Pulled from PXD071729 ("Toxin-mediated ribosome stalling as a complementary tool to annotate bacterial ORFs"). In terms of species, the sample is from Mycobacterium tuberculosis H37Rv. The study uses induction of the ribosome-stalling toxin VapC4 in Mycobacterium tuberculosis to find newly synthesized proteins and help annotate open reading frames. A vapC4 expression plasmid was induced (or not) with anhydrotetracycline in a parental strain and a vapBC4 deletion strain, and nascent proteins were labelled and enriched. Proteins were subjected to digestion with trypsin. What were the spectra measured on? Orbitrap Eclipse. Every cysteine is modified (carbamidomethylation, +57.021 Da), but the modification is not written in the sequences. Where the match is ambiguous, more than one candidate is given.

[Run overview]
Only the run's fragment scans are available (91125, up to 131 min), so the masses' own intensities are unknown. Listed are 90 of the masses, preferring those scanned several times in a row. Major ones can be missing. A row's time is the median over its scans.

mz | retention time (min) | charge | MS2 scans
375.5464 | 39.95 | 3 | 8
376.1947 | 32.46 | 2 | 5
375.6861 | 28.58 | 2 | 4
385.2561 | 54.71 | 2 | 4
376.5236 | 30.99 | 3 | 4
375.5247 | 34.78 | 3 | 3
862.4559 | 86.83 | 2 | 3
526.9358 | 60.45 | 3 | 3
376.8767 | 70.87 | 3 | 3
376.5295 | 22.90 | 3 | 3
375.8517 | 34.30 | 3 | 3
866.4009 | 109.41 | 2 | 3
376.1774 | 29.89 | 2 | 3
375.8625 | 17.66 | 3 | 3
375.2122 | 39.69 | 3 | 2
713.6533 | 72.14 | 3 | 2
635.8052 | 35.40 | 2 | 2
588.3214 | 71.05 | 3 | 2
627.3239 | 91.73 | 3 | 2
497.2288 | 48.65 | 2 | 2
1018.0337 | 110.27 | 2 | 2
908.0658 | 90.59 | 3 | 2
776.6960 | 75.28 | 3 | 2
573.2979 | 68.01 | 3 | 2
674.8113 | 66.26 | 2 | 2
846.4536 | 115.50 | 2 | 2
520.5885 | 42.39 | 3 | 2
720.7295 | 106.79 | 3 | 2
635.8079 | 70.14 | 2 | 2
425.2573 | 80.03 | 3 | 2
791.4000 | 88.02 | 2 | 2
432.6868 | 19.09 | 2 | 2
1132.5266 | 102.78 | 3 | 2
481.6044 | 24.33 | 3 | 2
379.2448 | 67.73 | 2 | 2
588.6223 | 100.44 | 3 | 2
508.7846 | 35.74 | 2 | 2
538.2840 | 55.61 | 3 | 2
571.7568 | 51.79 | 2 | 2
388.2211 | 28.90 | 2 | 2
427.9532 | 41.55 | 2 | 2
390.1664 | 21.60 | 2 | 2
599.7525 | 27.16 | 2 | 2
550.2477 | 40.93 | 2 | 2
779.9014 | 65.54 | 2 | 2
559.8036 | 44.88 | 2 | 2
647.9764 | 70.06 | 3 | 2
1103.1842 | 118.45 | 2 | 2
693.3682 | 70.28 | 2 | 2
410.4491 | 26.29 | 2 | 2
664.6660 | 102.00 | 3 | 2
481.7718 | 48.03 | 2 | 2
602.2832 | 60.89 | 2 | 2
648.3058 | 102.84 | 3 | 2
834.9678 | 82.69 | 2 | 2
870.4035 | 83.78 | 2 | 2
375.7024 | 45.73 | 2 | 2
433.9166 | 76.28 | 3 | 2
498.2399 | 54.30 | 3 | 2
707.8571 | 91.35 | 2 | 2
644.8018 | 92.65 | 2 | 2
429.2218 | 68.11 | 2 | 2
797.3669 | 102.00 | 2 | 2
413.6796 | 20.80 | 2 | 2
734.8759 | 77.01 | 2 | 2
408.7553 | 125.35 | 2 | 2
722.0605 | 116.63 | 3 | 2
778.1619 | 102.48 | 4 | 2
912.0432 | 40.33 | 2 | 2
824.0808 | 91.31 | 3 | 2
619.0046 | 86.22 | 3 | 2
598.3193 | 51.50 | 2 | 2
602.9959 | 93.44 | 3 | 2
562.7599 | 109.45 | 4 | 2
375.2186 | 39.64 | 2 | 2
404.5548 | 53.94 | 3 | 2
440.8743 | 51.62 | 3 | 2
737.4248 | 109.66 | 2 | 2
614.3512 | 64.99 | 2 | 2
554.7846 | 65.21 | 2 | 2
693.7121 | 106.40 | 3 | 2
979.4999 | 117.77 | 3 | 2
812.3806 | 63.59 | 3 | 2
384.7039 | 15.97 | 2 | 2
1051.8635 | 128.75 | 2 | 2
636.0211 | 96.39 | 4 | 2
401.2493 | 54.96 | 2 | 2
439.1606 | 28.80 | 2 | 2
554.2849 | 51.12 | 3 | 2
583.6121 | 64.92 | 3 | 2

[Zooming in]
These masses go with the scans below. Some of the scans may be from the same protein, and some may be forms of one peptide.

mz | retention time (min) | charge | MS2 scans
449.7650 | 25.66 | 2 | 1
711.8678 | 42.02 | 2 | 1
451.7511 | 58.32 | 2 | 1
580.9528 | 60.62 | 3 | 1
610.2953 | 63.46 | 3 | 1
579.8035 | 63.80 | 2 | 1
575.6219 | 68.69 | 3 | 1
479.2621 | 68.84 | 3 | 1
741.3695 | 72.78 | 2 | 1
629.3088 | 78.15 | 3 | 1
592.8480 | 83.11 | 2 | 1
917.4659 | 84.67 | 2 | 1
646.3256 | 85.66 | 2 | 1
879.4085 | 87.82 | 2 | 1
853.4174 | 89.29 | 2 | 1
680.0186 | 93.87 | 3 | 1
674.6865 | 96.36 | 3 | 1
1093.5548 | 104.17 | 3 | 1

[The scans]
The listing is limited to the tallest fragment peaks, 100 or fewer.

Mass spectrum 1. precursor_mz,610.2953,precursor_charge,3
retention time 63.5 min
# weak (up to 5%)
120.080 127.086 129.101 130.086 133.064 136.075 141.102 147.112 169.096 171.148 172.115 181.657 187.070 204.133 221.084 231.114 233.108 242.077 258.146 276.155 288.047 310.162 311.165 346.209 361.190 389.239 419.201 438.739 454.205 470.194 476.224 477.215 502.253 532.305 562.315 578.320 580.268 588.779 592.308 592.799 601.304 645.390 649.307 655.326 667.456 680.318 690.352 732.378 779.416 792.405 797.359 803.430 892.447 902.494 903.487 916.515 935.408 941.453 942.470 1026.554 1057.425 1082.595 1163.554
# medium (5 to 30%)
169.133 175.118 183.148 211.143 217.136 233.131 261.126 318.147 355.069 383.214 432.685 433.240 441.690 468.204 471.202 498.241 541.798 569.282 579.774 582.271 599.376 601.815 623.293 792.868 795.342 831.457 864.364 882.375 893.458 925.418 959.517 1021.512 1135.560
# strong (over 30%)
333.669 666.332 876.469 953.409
Top candidate: RFDGFGDSAPIPADHAR
Confidence in the match: 99%
From: Protein RecA (recA, P9WHJ3)
Peak assignments:
- 120.08: Imm-F
- 141.10: internal AP-CO
- 169.10: internal AP
- 175.12: y1
- 183.15: internal PI-CO
- 187.07: internal AD
- 211.14: internal PI
- 333.67: y6^2
- 383.21: y3
- 419.20: b3
- 432.69: b8-H2O^2
- 438.74: y8^2
- 441.69: b8^2
- 468.20: b9-H2O^2
- 476.22: b4
- 477.22: b9^2
- 498.24: y4
- 569.28: y5
- 582.27: b11^2
- 623.29: b5
- 649.31: y6-NH3
- 666.33: y6
- 680.32: b6
- 779.42: y7
- 795.34: b7
- 864.36: b8-H2O
- 876.47: y8
- 882.38: b8
- 925.42: a9
- 935.41: b9-H2O
- 953.41: b9
- 1135.56: a11
- 1163.55: b11
Likely interfering peptide: M(ox)IGAGELVSAAGK, 2+, precursor 610.32. Ions: y1 147.11, y2 204.13, b2 261.13, b3 318.15, y4 346.21, y5 433.24, y6 532.31, y7 645.39, y9 831.46, y10 902.49, y11 959.52

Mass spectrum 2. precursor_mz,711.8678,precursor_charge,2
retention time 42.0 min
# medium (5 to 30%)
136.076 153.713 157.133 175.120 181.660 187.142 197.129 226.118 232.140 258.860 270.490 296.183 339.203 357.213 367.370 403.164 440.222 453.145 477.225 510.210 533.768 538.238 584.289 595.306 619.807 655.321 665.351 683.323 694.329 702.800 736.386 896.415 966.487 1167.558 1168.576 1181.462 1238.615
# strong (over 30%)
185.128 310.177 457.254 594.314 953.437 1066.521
Top candidate: IAATLGCAAHPQGR
Confidence in the match: 99%
From: Protein RecA (recA, P9WHJ3)
Peak assignments:
- 157.13: a2
- 175.12: y1
- 185.13: b2
- 226.12: internal PQ
- 232.14: y2
- 339.20: b4-H2O
- 357.21: b4
- 440.22: y4-NH3
- 457.25: y4
- 477.23: y9^2
- 533.77: y10^2
- 584.29: y11^2
- 594.31: y5
- 619.81: y12^2
- 655.32: y13^2
- 665.35: y6
- 736.39: y7
- 896.42: y8
- 953.44: y9
- 966.49: b10
- 1066.52: y10
- 1167.56: y11
- 1238.62: y12

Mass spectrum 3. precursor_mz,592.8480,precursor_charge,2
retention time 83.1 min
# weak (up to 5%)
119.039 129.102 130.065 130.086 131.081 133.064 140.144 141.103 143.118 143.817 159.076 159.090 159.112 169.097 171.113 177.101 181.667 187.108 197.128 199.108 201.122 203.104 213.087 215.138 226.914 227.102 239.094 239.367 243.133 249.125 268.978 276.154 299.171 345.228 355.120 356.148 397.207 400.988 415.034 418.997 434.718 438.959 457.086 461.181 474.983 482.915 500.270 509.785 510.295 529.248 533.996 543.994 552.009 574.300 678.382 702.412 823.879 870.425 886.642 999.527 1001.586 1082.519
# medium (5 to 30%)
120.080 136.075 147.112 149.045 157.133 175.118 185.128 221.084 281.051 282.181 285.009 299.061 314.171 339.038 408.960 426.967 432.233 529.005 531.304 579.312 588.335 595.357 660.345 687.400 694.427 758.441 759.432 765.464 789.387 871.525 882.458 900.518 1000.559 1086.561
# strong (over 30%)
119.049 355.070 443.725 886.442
Top candidate: ALELAVAQIEK
Confidence in the match: 90%
From: Protein RecA (recA, P9WHJ3)
Peak assignments:
- 129.10: y1-H2O
- 130.09: y1-NH3
- 147.11: y1
- 157.13: a2
- 185.13: b2
- 276.15: y2
- 314.17: b3
- 500.27: y4-NH3
- 588.34: y5
- 687.40: y6
- 758.44: y7
- 871.53: y8
- 1000.56: y9
Likely interfering peptide: VSIPEEVAWR, 2+, precursor 593.32. Ions: y1 175.12, b2 187.11, y3 432.23, y4 531.30, y5 660.35, y6 789.39, y7 886.44, y8 999.53, y9 1086.56

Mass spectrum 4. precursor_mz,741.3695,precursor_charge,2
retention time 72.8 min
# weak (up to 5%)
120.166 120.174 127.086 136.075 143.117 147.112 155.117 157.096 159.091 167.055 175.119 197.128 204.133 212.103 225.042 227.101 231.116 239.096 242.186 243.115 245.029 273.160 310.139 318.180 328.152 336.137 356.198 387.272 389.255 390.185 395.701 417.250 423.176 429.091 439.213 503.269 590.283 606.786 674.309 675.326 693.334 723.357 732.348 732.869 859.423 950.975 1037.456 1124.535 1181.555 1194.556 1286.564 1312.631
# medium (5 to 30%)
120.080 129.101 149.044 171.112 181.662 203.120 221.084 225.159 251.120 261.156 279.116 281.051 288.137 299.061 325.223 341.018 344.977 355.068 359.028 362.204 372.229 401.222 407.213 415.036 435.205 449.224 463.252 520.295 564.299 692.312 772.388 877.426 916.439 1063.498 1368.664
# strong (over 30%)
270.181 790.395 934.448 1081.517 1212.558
Top candidate: IGVMFGSPETTTGGK
Confidence in the match: 99%
From: Protein RecA (recA, P9WHJ3)
Peak assignments:
- 120.08: Imm-F
- 129.10: y1-H2O
- 143.12: a2
- 147.11: y1
- 157.10: internal GV
- 171.11: b2
- 203.12: internal VM-CO
- 204.13: y2
- 227.10: internal PE
- 231.12: internal VM
- 242.19: a3
- 251.12: internal MF-CO
- 261.16: y3
- 270.18: b3
- 279.12: internal MF
- 288.14: internal GVM
- 310.14: internal PET-H2O
- 328.15: internal PET
- 336.14: internal MFG
- 362.20: y4
- 395.70: y8^2
- 401.22: b4
- 435.21: internal GVMF
- 439.21: y9^2
- 463.25: y5
- 564.30: y6
- 606.79: y12^2
- 675.33: y7-H2O
- 772.39: y8-H2O
- 790.40: y8
- 859.42: y9-H2O
- 877.43: y9
- 916.44: y10-H2O
- 934.45: y10
- 1063.50: y11-H2O
- 1081.52: y11
- 1194.56: y12-H2O
- 1212.56: y12

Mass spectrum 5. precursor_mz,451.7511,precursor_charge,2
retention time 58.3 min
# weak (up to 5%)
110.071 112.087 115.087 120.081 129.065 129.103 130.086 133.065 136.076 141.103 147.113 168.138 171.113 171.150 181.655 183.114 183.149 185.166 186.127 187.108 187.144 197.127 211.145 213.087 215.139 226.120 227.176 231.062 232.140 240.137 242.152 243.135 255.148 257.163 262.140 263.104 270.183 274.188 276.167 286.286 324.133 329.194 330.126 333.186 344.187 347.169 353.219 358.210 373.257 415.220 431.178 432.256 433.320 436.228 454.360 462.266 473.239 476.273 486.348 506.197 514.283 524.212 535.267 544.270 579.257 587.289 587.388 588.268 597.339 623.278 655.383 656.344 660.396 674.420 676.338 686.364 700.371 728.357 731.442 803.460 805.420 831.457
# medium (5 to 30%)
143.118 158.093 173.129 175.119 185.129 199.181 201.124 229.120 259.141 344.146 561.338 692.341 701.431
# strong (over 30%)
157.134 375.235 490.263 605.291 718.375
Top candidate: ALIDDVTR
Confidence in the match: 99%
From: Protein RecA (recA, P9WHJ3)
Peak assignments:
- 112.09: Imm-R-NH3
- 157.13: a2
- 158.09: y1-NH3
- 173.13: internal VT-CO
- 175.12: y1
- 183.11: internal VT-H2O
- 185.13: b2
- 199.18: internal LI-CO
- 201.12: internal VT
- 227.18: internal LI
- 229.12: internal ID
- 231.06: internal DD
- 259.14: y2-NH3
- 276.17: y2
- 344.15: internal IDD
- 358.21: y3-NH3
- 375.24: y3
- 431.18: internal DDVT
- 473.24: y4-NH3
- 490.26: y4
- 588.27: y5-NH3
- 605.29: y5
- 700.37: y6-H2O
- 718.38: y6
- 831.46: y7
Likely interfering peptide: EGHEAVAATLVVR, 3+, precursor 451.25. Ions: y2 274.19, b3 324.13, y3 373.26, b5 524.21, y5 587.39, b6 623.28

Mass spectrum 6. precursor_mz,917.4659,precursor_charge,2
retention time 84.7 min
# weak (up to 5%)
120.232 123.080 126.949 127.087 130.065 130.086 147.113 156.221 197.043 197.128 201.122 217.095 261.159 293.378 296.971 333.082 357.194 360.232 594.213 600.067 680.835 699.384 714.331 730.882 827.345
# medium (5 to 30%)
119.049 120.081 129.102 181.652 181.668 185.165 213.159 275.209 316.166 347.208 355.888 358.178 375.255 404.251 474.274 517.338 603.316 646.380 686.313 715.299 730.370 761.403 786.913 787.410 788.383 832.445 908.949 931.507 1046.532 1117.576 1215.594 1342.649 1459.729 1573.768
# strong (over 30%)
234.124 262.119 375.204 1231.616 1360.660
Top candidate: NFLVENADVADEIEKK
Confidence in the match: 99%
From: Protein RecA (recA, P9WHJ3)
Peak assignments:
- 120.08: Imm-F
- 129.10: y1-H2O
- 130.09: y1-NH3
- 147.11: y1
- 185.17: internal LV-CO
- 213.16: internal LV
- 234.12: a2
- 261.16: internal FL
- 262.12: b2
- 275.21: y2
- 347.21: a3
- 357.19: b3-H2O
- 358.18: b3-NH3
- 360.23: internal FLV
- 375.20: b3
- 404.25: y3
- 474.27: b4
- 517.34: y4
- 603.32: b5
- 646.38: y5
- 680.84: y12^2
- 730.37: y13^2
- 761.40: y6
- 786.91: y14^2
- 787.41: y14^2+i
- 832.45: y7
- 908.95: precursor-NH3^2
- 931.51: y8
- 1046.53: y9
- 1117.58: y10
- 1231.62: y11
- 1342.65: y12-H2O
- 1360.66: y12
- 1459.73: y13

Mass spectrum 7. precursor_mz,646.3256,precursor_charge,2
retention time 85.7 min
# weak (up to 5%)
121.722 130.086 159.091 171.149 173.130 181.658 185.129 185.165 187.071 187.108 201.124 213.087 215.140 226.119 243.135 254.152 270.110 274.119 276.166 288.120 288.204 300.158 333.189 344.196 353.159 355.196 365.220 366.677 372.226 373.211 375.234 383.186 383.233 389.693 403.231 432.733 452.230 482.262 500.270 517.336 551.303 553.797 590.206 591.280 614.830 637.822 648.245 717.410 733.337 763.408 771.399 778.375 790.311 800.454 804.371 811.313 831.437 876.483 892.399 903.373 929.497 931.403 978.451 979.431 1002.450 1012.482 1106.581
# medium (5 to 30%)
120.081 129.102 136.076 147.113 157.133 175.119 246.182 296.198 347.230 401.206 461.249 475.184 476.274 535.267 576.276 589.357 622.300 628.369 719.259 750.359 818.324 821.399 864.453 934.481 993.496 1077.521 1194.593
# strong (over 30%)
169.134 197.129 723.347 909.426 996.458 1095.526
Top candidate: PVVSWFDQGTR
Confidence in the match: 99%
From: Protein RecA (recA, P9WHJ3)
Peak assignments:
- 120.08: Imm-F
- 159.09: Imm-W
- 169.13: a2
- 175.12: y1
- 187.11: internal VS
- 197.13: b2
- 274.12: internal SW
- 276.17: y2
- 296.20: b3
- 333.19: y3
- 365.22: b4-H2O
- 383.23: b4
- 461.25: y4
- 551.30: b5-H2O
- 576.28: y5
- 723.35: y6
- 892.40: y7-NH3
- 909.43: y7
- 978.45: y8-H2O
- 979.43: y8-NH3
- 996.46: y8
- 1077.52: y9-H2O
- 1095.53: y9
- 1194.59: y10

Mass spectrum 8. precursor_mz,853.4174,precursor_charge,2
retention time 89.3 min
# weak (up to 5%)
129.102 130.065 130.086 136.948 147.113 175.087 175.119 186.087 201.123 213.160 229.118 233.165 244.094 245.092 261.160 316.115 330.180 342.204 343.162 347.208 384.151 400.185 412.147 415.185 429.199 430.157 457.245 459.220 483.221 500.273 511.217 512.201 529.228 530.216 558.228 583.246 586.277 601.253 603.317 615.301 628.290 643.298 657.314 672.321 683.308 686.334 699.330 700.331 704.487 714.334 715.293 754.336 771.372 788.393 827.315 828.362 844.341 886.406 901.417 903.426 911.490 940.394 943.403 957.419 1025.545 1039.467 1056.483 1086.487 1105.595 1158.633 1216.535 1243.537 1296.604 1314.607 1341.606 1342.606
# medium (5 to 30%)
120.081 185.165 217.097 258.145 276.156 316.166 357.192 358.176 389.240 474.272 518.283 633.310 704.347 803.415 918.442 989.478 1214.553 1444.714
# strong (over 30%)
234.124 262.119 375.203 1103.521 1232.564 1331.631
Compared with scan 6, this peptide measures about 128.10 Da lighter. The peaks in common include that scan's b2, b3, b4, b5 and y1. Shifted by that mass: scan 6's y3 to 276.16 (y2 here), y4 to 389.24 (y3 here), y5 to 518.28 (y4 here), y6 to 633.31 (y5 here), y7 to 704.35 (y6 here).
Top candidate: NFLVENADVADEIEK
Confidence in the match: 99%
From: Protein RecA (recA, P9WHJ3)
Peak assignments:
- 120.08: Imm-F
- 129.10: y1-H2O
- 130.09: y1-NH3
- 147.11: y1
- 185.17: internal LV-CO
- 186.09: internal NA
- 201.12: internal VE-CO
- 213.16: internal LV
- 229.12: internal VE
- 233.17: internal FL-CO
- 234.12: a2
- 244.09: internal EN
- 245.09: b2-NH3
- 258.15: y2-H2O
- 261.16: internal FL
- 262.12: b2
- 276.16: y2
- 316.12: internal ADE
- 342.20: internal LVE
- 343.16: internal VEN
- 347.21: a3
- 357.19: b3-H2O
- 358.18: b3-NH3
- 375.20: b3
- 389.24: y3
- 400.19: internal NADV
- 415.19: internal VADE
- 429.20: internal ADEI
- 430.16: internal ENAD
- 457.25: b4-NH3
- 474.27: b4
- 500.27: y4-H2O
- 518.28: y4
- 603.32: b5
- 615.30: y5-H2O
- 633.31: y5
- 657.31: y12-H2O^2
- 686.33: y6-H2O
- 700.33: b6-NH3
- 704.35: y6
- 771.37: b7-NH3
- 788.39: b7
- 803.42: y7
- 901.42: y8-NH3
- 903.43: b8
- 918.44: y8
- 989.48: y9
- 1086.49: y10-NH3
- 1103.52: y10
- 1214.55: y11-H2O
- 1232.56: y11
- 1314.61: y12-NH3
- 1331.63: y12
- 1444.71: y13

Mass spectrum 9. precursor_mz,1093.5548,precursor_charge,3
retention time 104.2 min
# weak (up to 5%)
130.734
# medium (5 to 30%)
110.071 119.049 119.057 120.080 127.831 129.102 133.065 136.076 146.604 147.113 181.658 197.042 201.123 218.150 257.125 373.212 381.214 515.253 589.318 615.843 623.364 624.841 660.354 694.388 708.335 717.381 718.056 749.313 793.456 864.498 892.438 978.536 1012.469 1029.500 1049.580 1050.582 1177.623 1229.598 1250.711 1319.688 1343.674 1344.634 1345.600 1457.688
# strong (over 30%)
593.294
Top candidate: TTVALHAVANAQAAGGVAAFIDAEHALDPDYAK
Confidence in the match: 99%
From: Protein RecA (recA, P9WHJ3)
Peak assignments:
- 110.07: Imm-H
- 120.08: Imm-F
- 129.10: y1-H2O
- 136.08: Imm-Y
- 147.11: y1
- 201.12: y2-NH3
- 218.15: y2
- 257.13: internal ANA
- 373.21: b4
- 381.21: y3
- 515.25: y9^2
- 589.32: b12^2
- 593.29: y5
- 615.84: b13-H2O^2
- 624.84: b13^2
- 660.35: b14^2
- 694.39: b7
- 717.38: b16^2
- 793.46: b8
- 864.50: b9
- 892.44: y8
- 978.54: b10
- 1012.47: y9-NH3
- 1029.50: y9
- 1049.58: b11
- 1050.58: b11+i
- 1177.62: b12
- 1229.60: y11
- 1319.69: b14
- 1343.67: b28^2
- 1457.69: y13

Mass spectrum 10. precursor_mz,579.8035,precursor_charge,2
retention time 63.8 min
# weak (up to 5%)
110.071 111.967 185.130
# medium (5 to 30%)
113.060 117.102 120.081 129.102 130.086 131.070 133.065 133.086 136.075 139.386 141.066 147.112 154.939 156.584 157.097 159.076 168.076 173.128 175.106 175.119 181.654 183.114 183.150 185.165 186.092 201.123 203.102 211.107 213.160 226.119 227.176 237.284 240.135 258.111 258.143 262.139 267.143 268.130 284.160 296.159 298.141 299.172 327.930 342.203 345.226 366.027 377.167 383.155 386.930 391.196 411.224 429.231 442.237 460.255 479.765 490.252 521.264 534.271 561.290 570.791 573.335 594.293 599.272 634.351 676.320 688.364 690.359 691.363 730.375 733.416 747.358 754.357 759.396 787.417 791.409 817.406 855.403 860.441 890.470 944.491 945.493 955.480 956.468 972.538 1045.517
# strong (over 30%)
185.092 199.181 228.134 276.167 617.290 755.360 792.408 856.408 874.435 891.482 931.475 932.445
Top candidate: VQALADALDDK
Confidence in the match: 99%
From: Protein RecA (recA, P9WHJ3)
Peak assignments:
- 129.10: y1-H2O
- 130.09: y1-NH3
- 147.11: y1
- 211.11: b2-NH3
- 228.13: b2
- 262.14: y2
- 299.17: b3
- 377.17: y3
- 490.25: y4
- 521.26: y10-H2O^2
- 561.29: y5
- 570.79: precursor-H2O^2
- 676.32: y6
- 747.36: y7
- 860.44: y8
- 931.48: y9

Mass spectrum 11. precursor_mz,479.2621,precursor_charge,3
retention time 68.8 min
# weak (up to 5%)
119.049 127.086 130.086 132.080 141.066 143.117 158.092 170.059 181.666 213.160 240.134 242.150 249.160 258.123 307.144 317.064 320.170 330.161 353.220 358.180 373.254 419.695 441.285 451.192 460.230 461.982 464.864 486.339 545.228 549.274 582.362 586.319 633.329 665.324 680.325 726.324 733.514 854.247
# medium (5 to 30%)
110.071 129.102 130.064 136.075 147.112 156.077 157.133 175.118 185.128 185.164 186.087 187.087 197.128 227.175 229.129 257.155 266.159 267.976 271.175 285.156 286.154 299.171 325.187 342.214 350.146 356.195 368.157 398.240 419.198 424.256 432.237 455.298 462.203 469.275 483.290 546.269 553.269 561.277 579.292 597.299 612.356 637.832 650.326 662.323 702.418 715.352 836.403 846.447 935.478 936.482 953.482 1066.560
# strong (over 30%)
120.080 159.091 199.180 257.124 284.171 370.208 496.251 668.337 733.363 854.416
Top candidate: IAGGAIVWATPDHK
Confidence in the match: 99%
From: Protein RecA (recA, P9WHJ3)
Peak assignments:
- 110.07: Imm-H
- 129.10: y1-H2O
- 130.09: y1-NH3
- 147.11: y1
- 157.13: a2
- 159.09: Imm-W
- 185.13: b2
- 186.09: internal AGG
- 242.15: b3
- 257.12: internal AGGA
- 266.16: y2-H2O
- 271.18: a4
- 284.17: y2
- 299.17: b4
- 342.21: a5
- 350.15: internal PDH
- 370.21: b5
- 419.20: y7-NH3^2
- 451.19: internal TPDH
- 455.30: a6
- 483.29: b6
- 496.25: y4
- 579.29: y5-H2O
- 582.36: b7
- 597.30: y5
- 650.33: y6-H2O
- 668.34: y6
- 836.40: y7-H2O
- 854.42: y7
- 935.48: y8-H2O
- 936.48: y8-H2O+i
- 953.48: y8
- 1066.56: y9

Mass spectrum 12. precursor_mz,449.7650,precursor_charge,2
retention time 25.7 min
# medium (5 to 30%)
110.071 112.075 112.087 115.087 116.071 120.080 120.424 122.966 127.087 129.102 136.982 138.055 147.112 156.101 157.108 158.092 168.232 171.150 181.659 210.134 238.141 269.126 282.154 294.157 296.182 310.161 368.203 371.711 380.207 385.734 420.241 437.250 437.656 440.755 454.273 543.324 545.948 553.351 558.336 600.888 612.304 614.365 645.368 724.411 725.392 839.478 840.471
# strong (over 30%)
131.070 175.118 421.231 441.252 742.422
Top candidate: RPSIVNGR
Confidence in the match: 99%
From: Protein RecA (recA, P9WHJ3)
Peak assignments:
- 112.09: Imm-R-NH3
- 157.11: y1-H2O
- 158.09: y1-NH3
- 175.12: y1
- 371.71: y7^2
- 437.25: b4-NH3
- 440.76: precursor-H2O^2
- 441.25: precursor-NH3^2
- 454.27: b4
- 553.35: b5
- 558.34: y5
- 645.37: y6
- 724.41: b7
- 725.39: y7-NH3
- 742.42: y7

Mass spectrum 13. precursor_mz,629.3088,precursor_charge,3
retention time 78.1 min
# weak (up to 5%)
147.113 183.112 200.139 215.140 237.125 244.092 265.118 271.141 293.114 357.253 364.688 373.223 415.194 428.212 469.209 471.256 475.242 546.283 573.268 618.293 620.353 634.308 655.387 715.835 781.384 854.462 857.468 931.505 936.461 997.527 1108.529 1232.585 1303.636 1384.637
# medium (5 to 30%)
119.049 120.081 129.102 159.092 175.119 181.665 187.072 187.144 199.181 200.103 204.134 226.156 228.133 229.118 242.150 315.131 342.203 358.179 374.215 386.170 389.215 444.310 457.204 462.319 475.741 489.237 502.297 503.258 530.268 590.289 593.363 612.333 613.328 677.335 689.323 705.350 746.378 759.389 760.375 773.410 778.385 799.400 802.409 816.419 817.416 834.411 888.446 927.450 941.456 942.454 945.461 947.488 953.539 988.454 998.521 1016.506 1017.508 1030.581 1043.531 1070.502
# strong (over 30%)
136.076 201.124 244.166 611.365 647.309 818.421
Top candidate: KSGAWFTYEGEQLGQGK
Confidence in the match: 99%
From: Protein RecA (recA, P9WHJ3)
Peak assignments:
- 120.08: Imm-F
- 129.10: y1-H2O
- 136.08: Imm-Y
- 147.11: y1
- 159.09: Imm-W
- 204.13: y2
- 315.13: internal GEQ
- 389.22: y4
- 428.21: internal GEQL
- 502.30: y5
- 530.27: b5
- 613.33: y6-NH3
- 677.34: b6
- 759.39: y7
- 760.38: b7-H2O
- 778.39: b7
- 799.40: y8-NH3
- 816.42: y8
- 927.45: y9-H2O
- 941.46: b8
- 942.45: b8+i
- 945.46: y9
- 1070.50: b9
- 1108.53: y10
- 1384.64: b12
Likely interfering peptide: DLIIQASQAGAAVGTDAQR, 3+, precursor 629.00. Ions: y1 175.12, b2 229.12, b3 342.20, y3 374.22, y4 489.24, y5 590.29, y6 647.31, y7 746.38, y8 817.42, b10 997.53, y11 1016.51

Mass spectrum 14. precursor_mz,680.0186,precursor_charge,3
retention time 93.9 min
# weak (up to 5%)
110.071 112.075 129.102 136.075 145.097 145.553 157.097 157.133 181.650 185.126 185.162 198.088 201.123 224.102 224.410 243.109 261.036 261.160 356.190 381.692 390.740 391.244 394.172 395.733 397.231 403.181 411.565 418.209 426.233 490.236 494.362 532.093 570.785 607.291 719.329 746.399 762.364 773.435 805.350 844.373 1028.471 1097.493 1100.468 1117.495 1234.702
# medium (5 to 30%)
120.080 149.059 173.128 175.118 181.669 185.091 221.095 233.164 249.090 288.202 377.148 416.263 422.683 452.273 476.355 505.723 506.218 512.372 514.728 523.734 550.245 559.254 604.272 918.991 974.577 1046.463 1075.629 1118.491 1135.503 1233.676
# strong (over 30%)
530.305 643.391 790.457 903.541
Top candidate: M(ox)TGALNNSGTTAIFINQLR
Confidence in the match: 99%
From: Protein RecA (recA, P9WHJ3)
Peak assignments:
- 120.08: Imm-F
- 175.12: y1
- 185.09: b2-CH4SO
- 221.10: a2
- 233.16: internal IF-CO
- 243.11: internal NQ
- 249.09: b2
- 261.16: internal IF
- 288.20: y2
- 356.19: internal INQ
- 377.15: b4
- 395.73: y6^2
- 416.26: y3
- 426.23: b5-CH4SO
- 452.27: y7^2
- 490.24: b5
- 530.31: y4
- 604.27: b6
- 643.39: y5
- 773.44: y6-NH3
- 790.46: y6
- 805.35: b8
- 903.54: y7
- 974.58: y8
- 1046.46: b11-H2O
- 1075.63: y9
- 1117.50: b12-H2O
- 1135.50: b12

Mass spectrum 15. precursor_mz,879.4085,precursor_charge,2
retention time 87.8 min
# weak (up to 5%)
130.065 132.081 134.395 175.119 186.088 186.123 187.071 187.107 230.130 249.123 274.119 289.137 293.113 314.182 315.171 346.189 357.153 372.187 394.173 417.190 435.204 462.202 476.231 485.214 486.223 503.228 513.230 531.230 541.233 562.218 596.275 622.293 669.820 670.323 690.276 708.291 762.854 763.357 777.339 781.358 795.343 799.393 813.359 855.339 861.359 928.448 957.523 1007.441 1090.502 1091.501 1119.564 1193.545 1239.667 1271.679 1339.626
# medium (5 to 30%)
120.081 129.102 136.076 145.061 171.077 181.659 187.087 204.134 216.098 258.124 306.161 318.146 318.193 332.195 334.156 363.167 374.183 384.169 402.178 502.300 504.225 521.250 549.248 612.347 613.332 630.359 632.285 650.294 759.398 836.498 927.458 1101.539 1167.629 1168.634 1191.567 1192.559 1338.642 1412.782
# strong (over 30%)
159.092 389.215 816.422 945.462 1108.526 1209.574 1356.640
Compared with scan 13, this peptide measures about 128.10 Da lighter. Recurring here: that scan's y2, y4, y5, y7, y8, y9 and y10. Shifted by that mass: scan 13's b7 to 650.29 (b6 here), b8 to 813.36 (b7 here).
Top candidate: SGAWFTYEGEQLGQGK
Confidence in the match: 99%
From: Protein RecA (recA, P9WHJ3)
Peak assignments:
- 120.08: Imm-F
- 129.10: y1-H2O
- 136.08: Imm-Y
- 145.06: b2
- 159.09: Imm-W
- 186.09: internal GQ
- 186.12: y2-H2O
- 187.07: internal EG
- 187.11: y2-NH3
- 204.13: y2
- 216.10: b3
- 230.13: internal AW-CO
- 249.12: internal FT
- 258.12: internal AW
- 293.11: internal YE
- 306.16: internal WF-CO
- 314.18: y3-H2O
- 332.20: y3
- 334.16: internal WF
- 372.19: y4-NH3
- 374.18: a4
- 384.17: b4-H2O
- 389.22: y4
- 402.18: b4
- 417.19: internal WFT-H2O
- 435.20: internal WFT
- 502.30: y5
- 521.25: a5
- 531.23: b5-H2O
- 541.23: internal FTYE
- 549.25: b5
- 613.33: y6-NH3
- 630.36: y6
- 632.29: b6-H2O
- 650.29: b6
- 669.82: y12-H2O^2
- 670.32: y12-H2O^2+i
- 759.40: y7
- 762.85: y13-H2O^2
- 763.36: y13-NH3^2
- 795.34: b7-H2O
- 799.39: y8-NH3
- 813.36: b7
- 816.42: y8
- 927.46: y9-H2O
- 945.46: y9
- 1091.50: y10-NH3
- 1108.53: y10
- 1191.57: y11-H2O
- 1192.56: y11-NH3
- 1209.57: y11
- 1338.64: y12-H2O
- 1339.63: y12-NH3
- 1356.64: y12

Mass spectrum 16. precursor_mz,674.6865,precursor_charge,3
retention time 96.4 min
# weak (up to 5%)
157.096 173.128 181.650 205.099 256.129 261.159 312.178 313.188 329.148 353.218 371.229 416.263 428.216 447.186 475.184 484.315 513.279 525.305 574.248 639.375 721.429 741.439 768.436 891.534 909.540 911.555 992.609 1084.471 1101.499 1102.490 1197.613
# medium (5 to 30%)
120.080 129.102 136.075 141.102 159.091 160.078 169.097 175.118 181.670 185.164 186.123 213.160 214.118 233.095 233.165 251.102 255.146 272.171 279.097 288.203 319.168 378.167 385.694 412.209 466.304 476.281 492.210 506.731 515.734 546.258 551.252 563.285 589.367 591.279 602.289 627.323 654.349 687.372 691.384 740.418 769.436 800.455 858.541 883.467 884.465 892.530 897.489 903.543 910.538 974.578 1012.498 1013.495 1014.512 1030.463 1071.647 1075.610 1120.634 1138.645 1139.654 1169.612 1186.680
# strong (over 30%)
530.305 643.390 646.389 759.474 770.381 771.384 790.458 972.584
Against scan 14, this peptide measures about 16.00 Da lighter. The peaks in common include that scan's y1, y2, y3, y4, y5, y6, y7 and y8. Moved by the same mass: that scan's b2 to 233.10.
Top candidate: MTGALNNSGTTAIFINQLR
Confidence in the match: 99%
From: Protein RecA (recA, P9WHJ3)
Peak assignments:
- 120.08: Imm-F
- 175.12: y1
- 205.10: a2
- 233.10: b2
- 288.20: y2
- 416.26: y3
- 513.28: y4-NH3
- 530.31: y4
- 643.39: y5
- 790.46: y6
- 903.54: y7
- 974.58: y8
- 1030.46: b11-H2O
- 1101.50: b12-H2O
- 1102.49: b12-NH3
Likely interfering peptide: YDVNVIGLTLSR, 2+, precursor 675.37. Ions: b2 279.10, b3 378.17, y4 476.28, b4 492.21, y5 589.37, b5 591.28, y6 646.39, y7 759.47, y8 858.54, y9 972.58, y10 1071.65, y11 1186.68

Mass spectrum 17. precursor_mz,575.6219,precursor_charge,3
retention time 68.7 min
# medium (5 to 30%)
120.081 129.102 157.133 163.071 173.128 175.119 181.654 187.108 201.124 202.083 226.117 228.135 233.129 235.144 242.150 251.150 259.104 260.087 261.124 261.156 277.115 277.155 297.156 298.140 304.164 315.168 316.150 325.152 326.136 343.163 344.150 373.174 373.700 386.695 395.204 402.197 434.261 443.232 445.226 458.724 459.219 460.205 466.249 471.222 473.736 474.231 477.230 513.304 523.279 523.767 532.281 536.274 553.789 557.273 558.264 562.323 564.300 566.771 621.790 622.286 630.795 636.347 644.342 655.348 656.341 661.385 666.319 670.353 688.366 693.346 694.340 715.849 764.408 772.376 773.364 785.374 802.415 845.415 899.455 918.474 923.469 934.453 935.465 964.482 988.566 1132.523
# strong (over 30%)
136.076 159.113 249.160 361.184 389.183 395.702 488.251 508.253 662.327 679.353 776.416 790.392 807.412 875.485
Relative to scan 4, this peptide measures about 243.12 Da heavier. The peaks in common include scan 4's y3, y6, y8, y8^2 and y10. Shifted by that mass: scan 4's b3 to 513.30 (b5 here), b4 to 644.34 (b6 here).
Top candidate: DKIGVMFGSPETTTGGK
Confidence in the match: 90%
From: Protein RecA (recA, P9WHJ3)
Peak assignments:
- 120.08: Imm-F
- 129.10: y1-H2O
- 187.11: y2-NH3
- 226.12: b2-H2O
- 261.16: y3
- 386.70: y8-H2O^2
- 389.18: internal FGSP
- 395.70: y8^2
- 458.72: y10-H2O^2
- 459.22: y10-NH3^2
- 508.25: b10-NH3^2
- 513.30: b5
- 564.30: y6
- 644.34: b6
- 693.35: y7
- 772.38: y8-H2O
- 773.36: y8-NH3
- 790.39: y8
- 934.45: y10
- 935.47: b9
Likely interfering peptide: YLVDVQSVTK, 2+, precursor 576.32. Ions: b2 277.16, y4 434.26, y5 562.32, y6 661.39, y7 776.42, y8 875.49, y9 988.57

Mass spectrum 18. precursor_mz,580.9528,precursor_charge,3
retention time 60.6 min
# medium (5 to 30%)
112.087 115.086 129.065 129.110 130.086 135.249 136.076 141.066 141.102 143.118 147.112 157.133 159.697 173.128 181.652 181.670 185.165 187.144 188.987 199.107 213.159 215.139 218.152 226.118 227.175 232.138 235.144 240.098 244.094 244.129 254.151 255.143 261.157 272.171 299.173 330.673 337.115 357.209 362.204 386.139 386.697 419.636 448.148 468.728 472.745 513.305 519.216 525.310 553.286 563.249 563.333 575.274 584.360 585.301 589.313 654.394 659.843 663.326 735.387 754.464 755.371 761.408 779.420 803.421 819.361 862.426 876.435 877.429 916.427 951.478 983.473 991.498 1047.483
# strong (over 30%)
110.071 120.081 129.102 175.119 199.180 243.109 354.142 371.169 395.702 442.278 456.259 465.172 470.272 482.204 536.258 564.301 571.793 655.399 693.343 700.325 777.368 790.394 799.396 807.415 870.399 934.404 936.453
Compared with scan 17, the neutral mass is about 15.99 Da heavier. The peaks in common include that scan's b5, y3, y6, y7, y8 and y8^2. Moved by the same mass: scan 17's b9 to 951.48.
Top candidate: DKIGVM(ox)FGSPETTTGGK
Confidence in the match: 99%
From: Protein RecA (recA, P9WHJ3)
Peak assignments:
- 120.08: Imm-F
- 129.10: y1-H2O
- 130.09: y1-NH3
- 147.11: y1
- 199.11: b4-NH3^2
- 226.12: b2-H2O
- 244.13: b2
- 261.16: y3
- 330.67: b6^2
- 357.21: b3
- 362.20: y4
- 386.70: y8-H2O^2
- 395.70: y8^2
- 513.31: b5
- 564.30: y6
- 575.27: precursor-NH3^3
- 693.34: y7
- 779.42: a7
- 790.39: y8
- 807.42: b7
- 877.43: y9
- 916.43: y10-H2O
- 951.48: b9
Likely interfering peptide: HGVMPATLHVDEPSPR, 3+, precursor 581.63. Ions: y1 175.12, y2 272.17, y4 456.26, y5 585.30, y6 700.33, y7 799.40, y8 936.45

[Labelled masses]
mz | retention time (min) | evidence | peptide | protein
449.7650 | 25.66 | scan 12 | RPSIVNGR | recA
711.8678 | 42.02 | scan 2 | IAATLGCAAHPQGR | recA
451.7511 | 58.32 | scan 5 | ALIDDVTR | recA
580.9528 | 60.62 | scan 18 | DKIGVM(ox)FGSPETTTGGK | recA
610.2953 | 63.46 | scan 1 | RFDGFGDSAPIPADHAR | recA
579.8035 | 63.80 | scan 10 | VQALADALDDK | recA
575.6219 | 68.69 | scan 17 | DKIGVMFGSPETTTGGK | recA
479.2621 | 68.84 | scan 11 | IAGGAIVWATPDHK | recA
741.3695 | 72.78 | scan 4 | IGVMFGSPETTTGGK | recA
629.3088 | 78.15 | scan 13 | KSGAWFTYEGEQLGQGK | recA
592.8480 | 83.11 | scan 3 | ALELAVAQIEK | recA
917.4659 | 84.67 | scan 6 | NFLVENADVADEIEKK | recA
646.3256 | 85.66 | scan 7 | PVVSWFDQGTR | recA
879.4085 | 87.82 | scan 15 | SGAWFTYEGEQLGQGK | recA
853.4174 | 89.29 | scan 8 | NFLVENADVADEIEK | recA
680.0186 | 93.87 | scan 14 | M(ox)TGALNNSGTTAIFINQLR | recA
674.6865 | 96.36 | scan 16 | MTGALNNSGTTAIFINQLR | recA
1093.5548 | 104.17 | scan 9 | TTVALHAVANAQAAGGVAAFIDAEHALDPDYAK | recA

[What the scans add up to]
- Scans 1, 2, 3, 4, 5, 6, 7, 8, 9, 10, 11, 12, 13, 14, 15, 16, 17 and 18: 16 peptides of Protein RecA (recA, P9WHJ3). These scans cover residues 10-20, 74-106, 179-214, 295-305, 312-325, 349-365, 393-414, 521-528, 635-645, 727-743 and 748-763 of its 790 residues.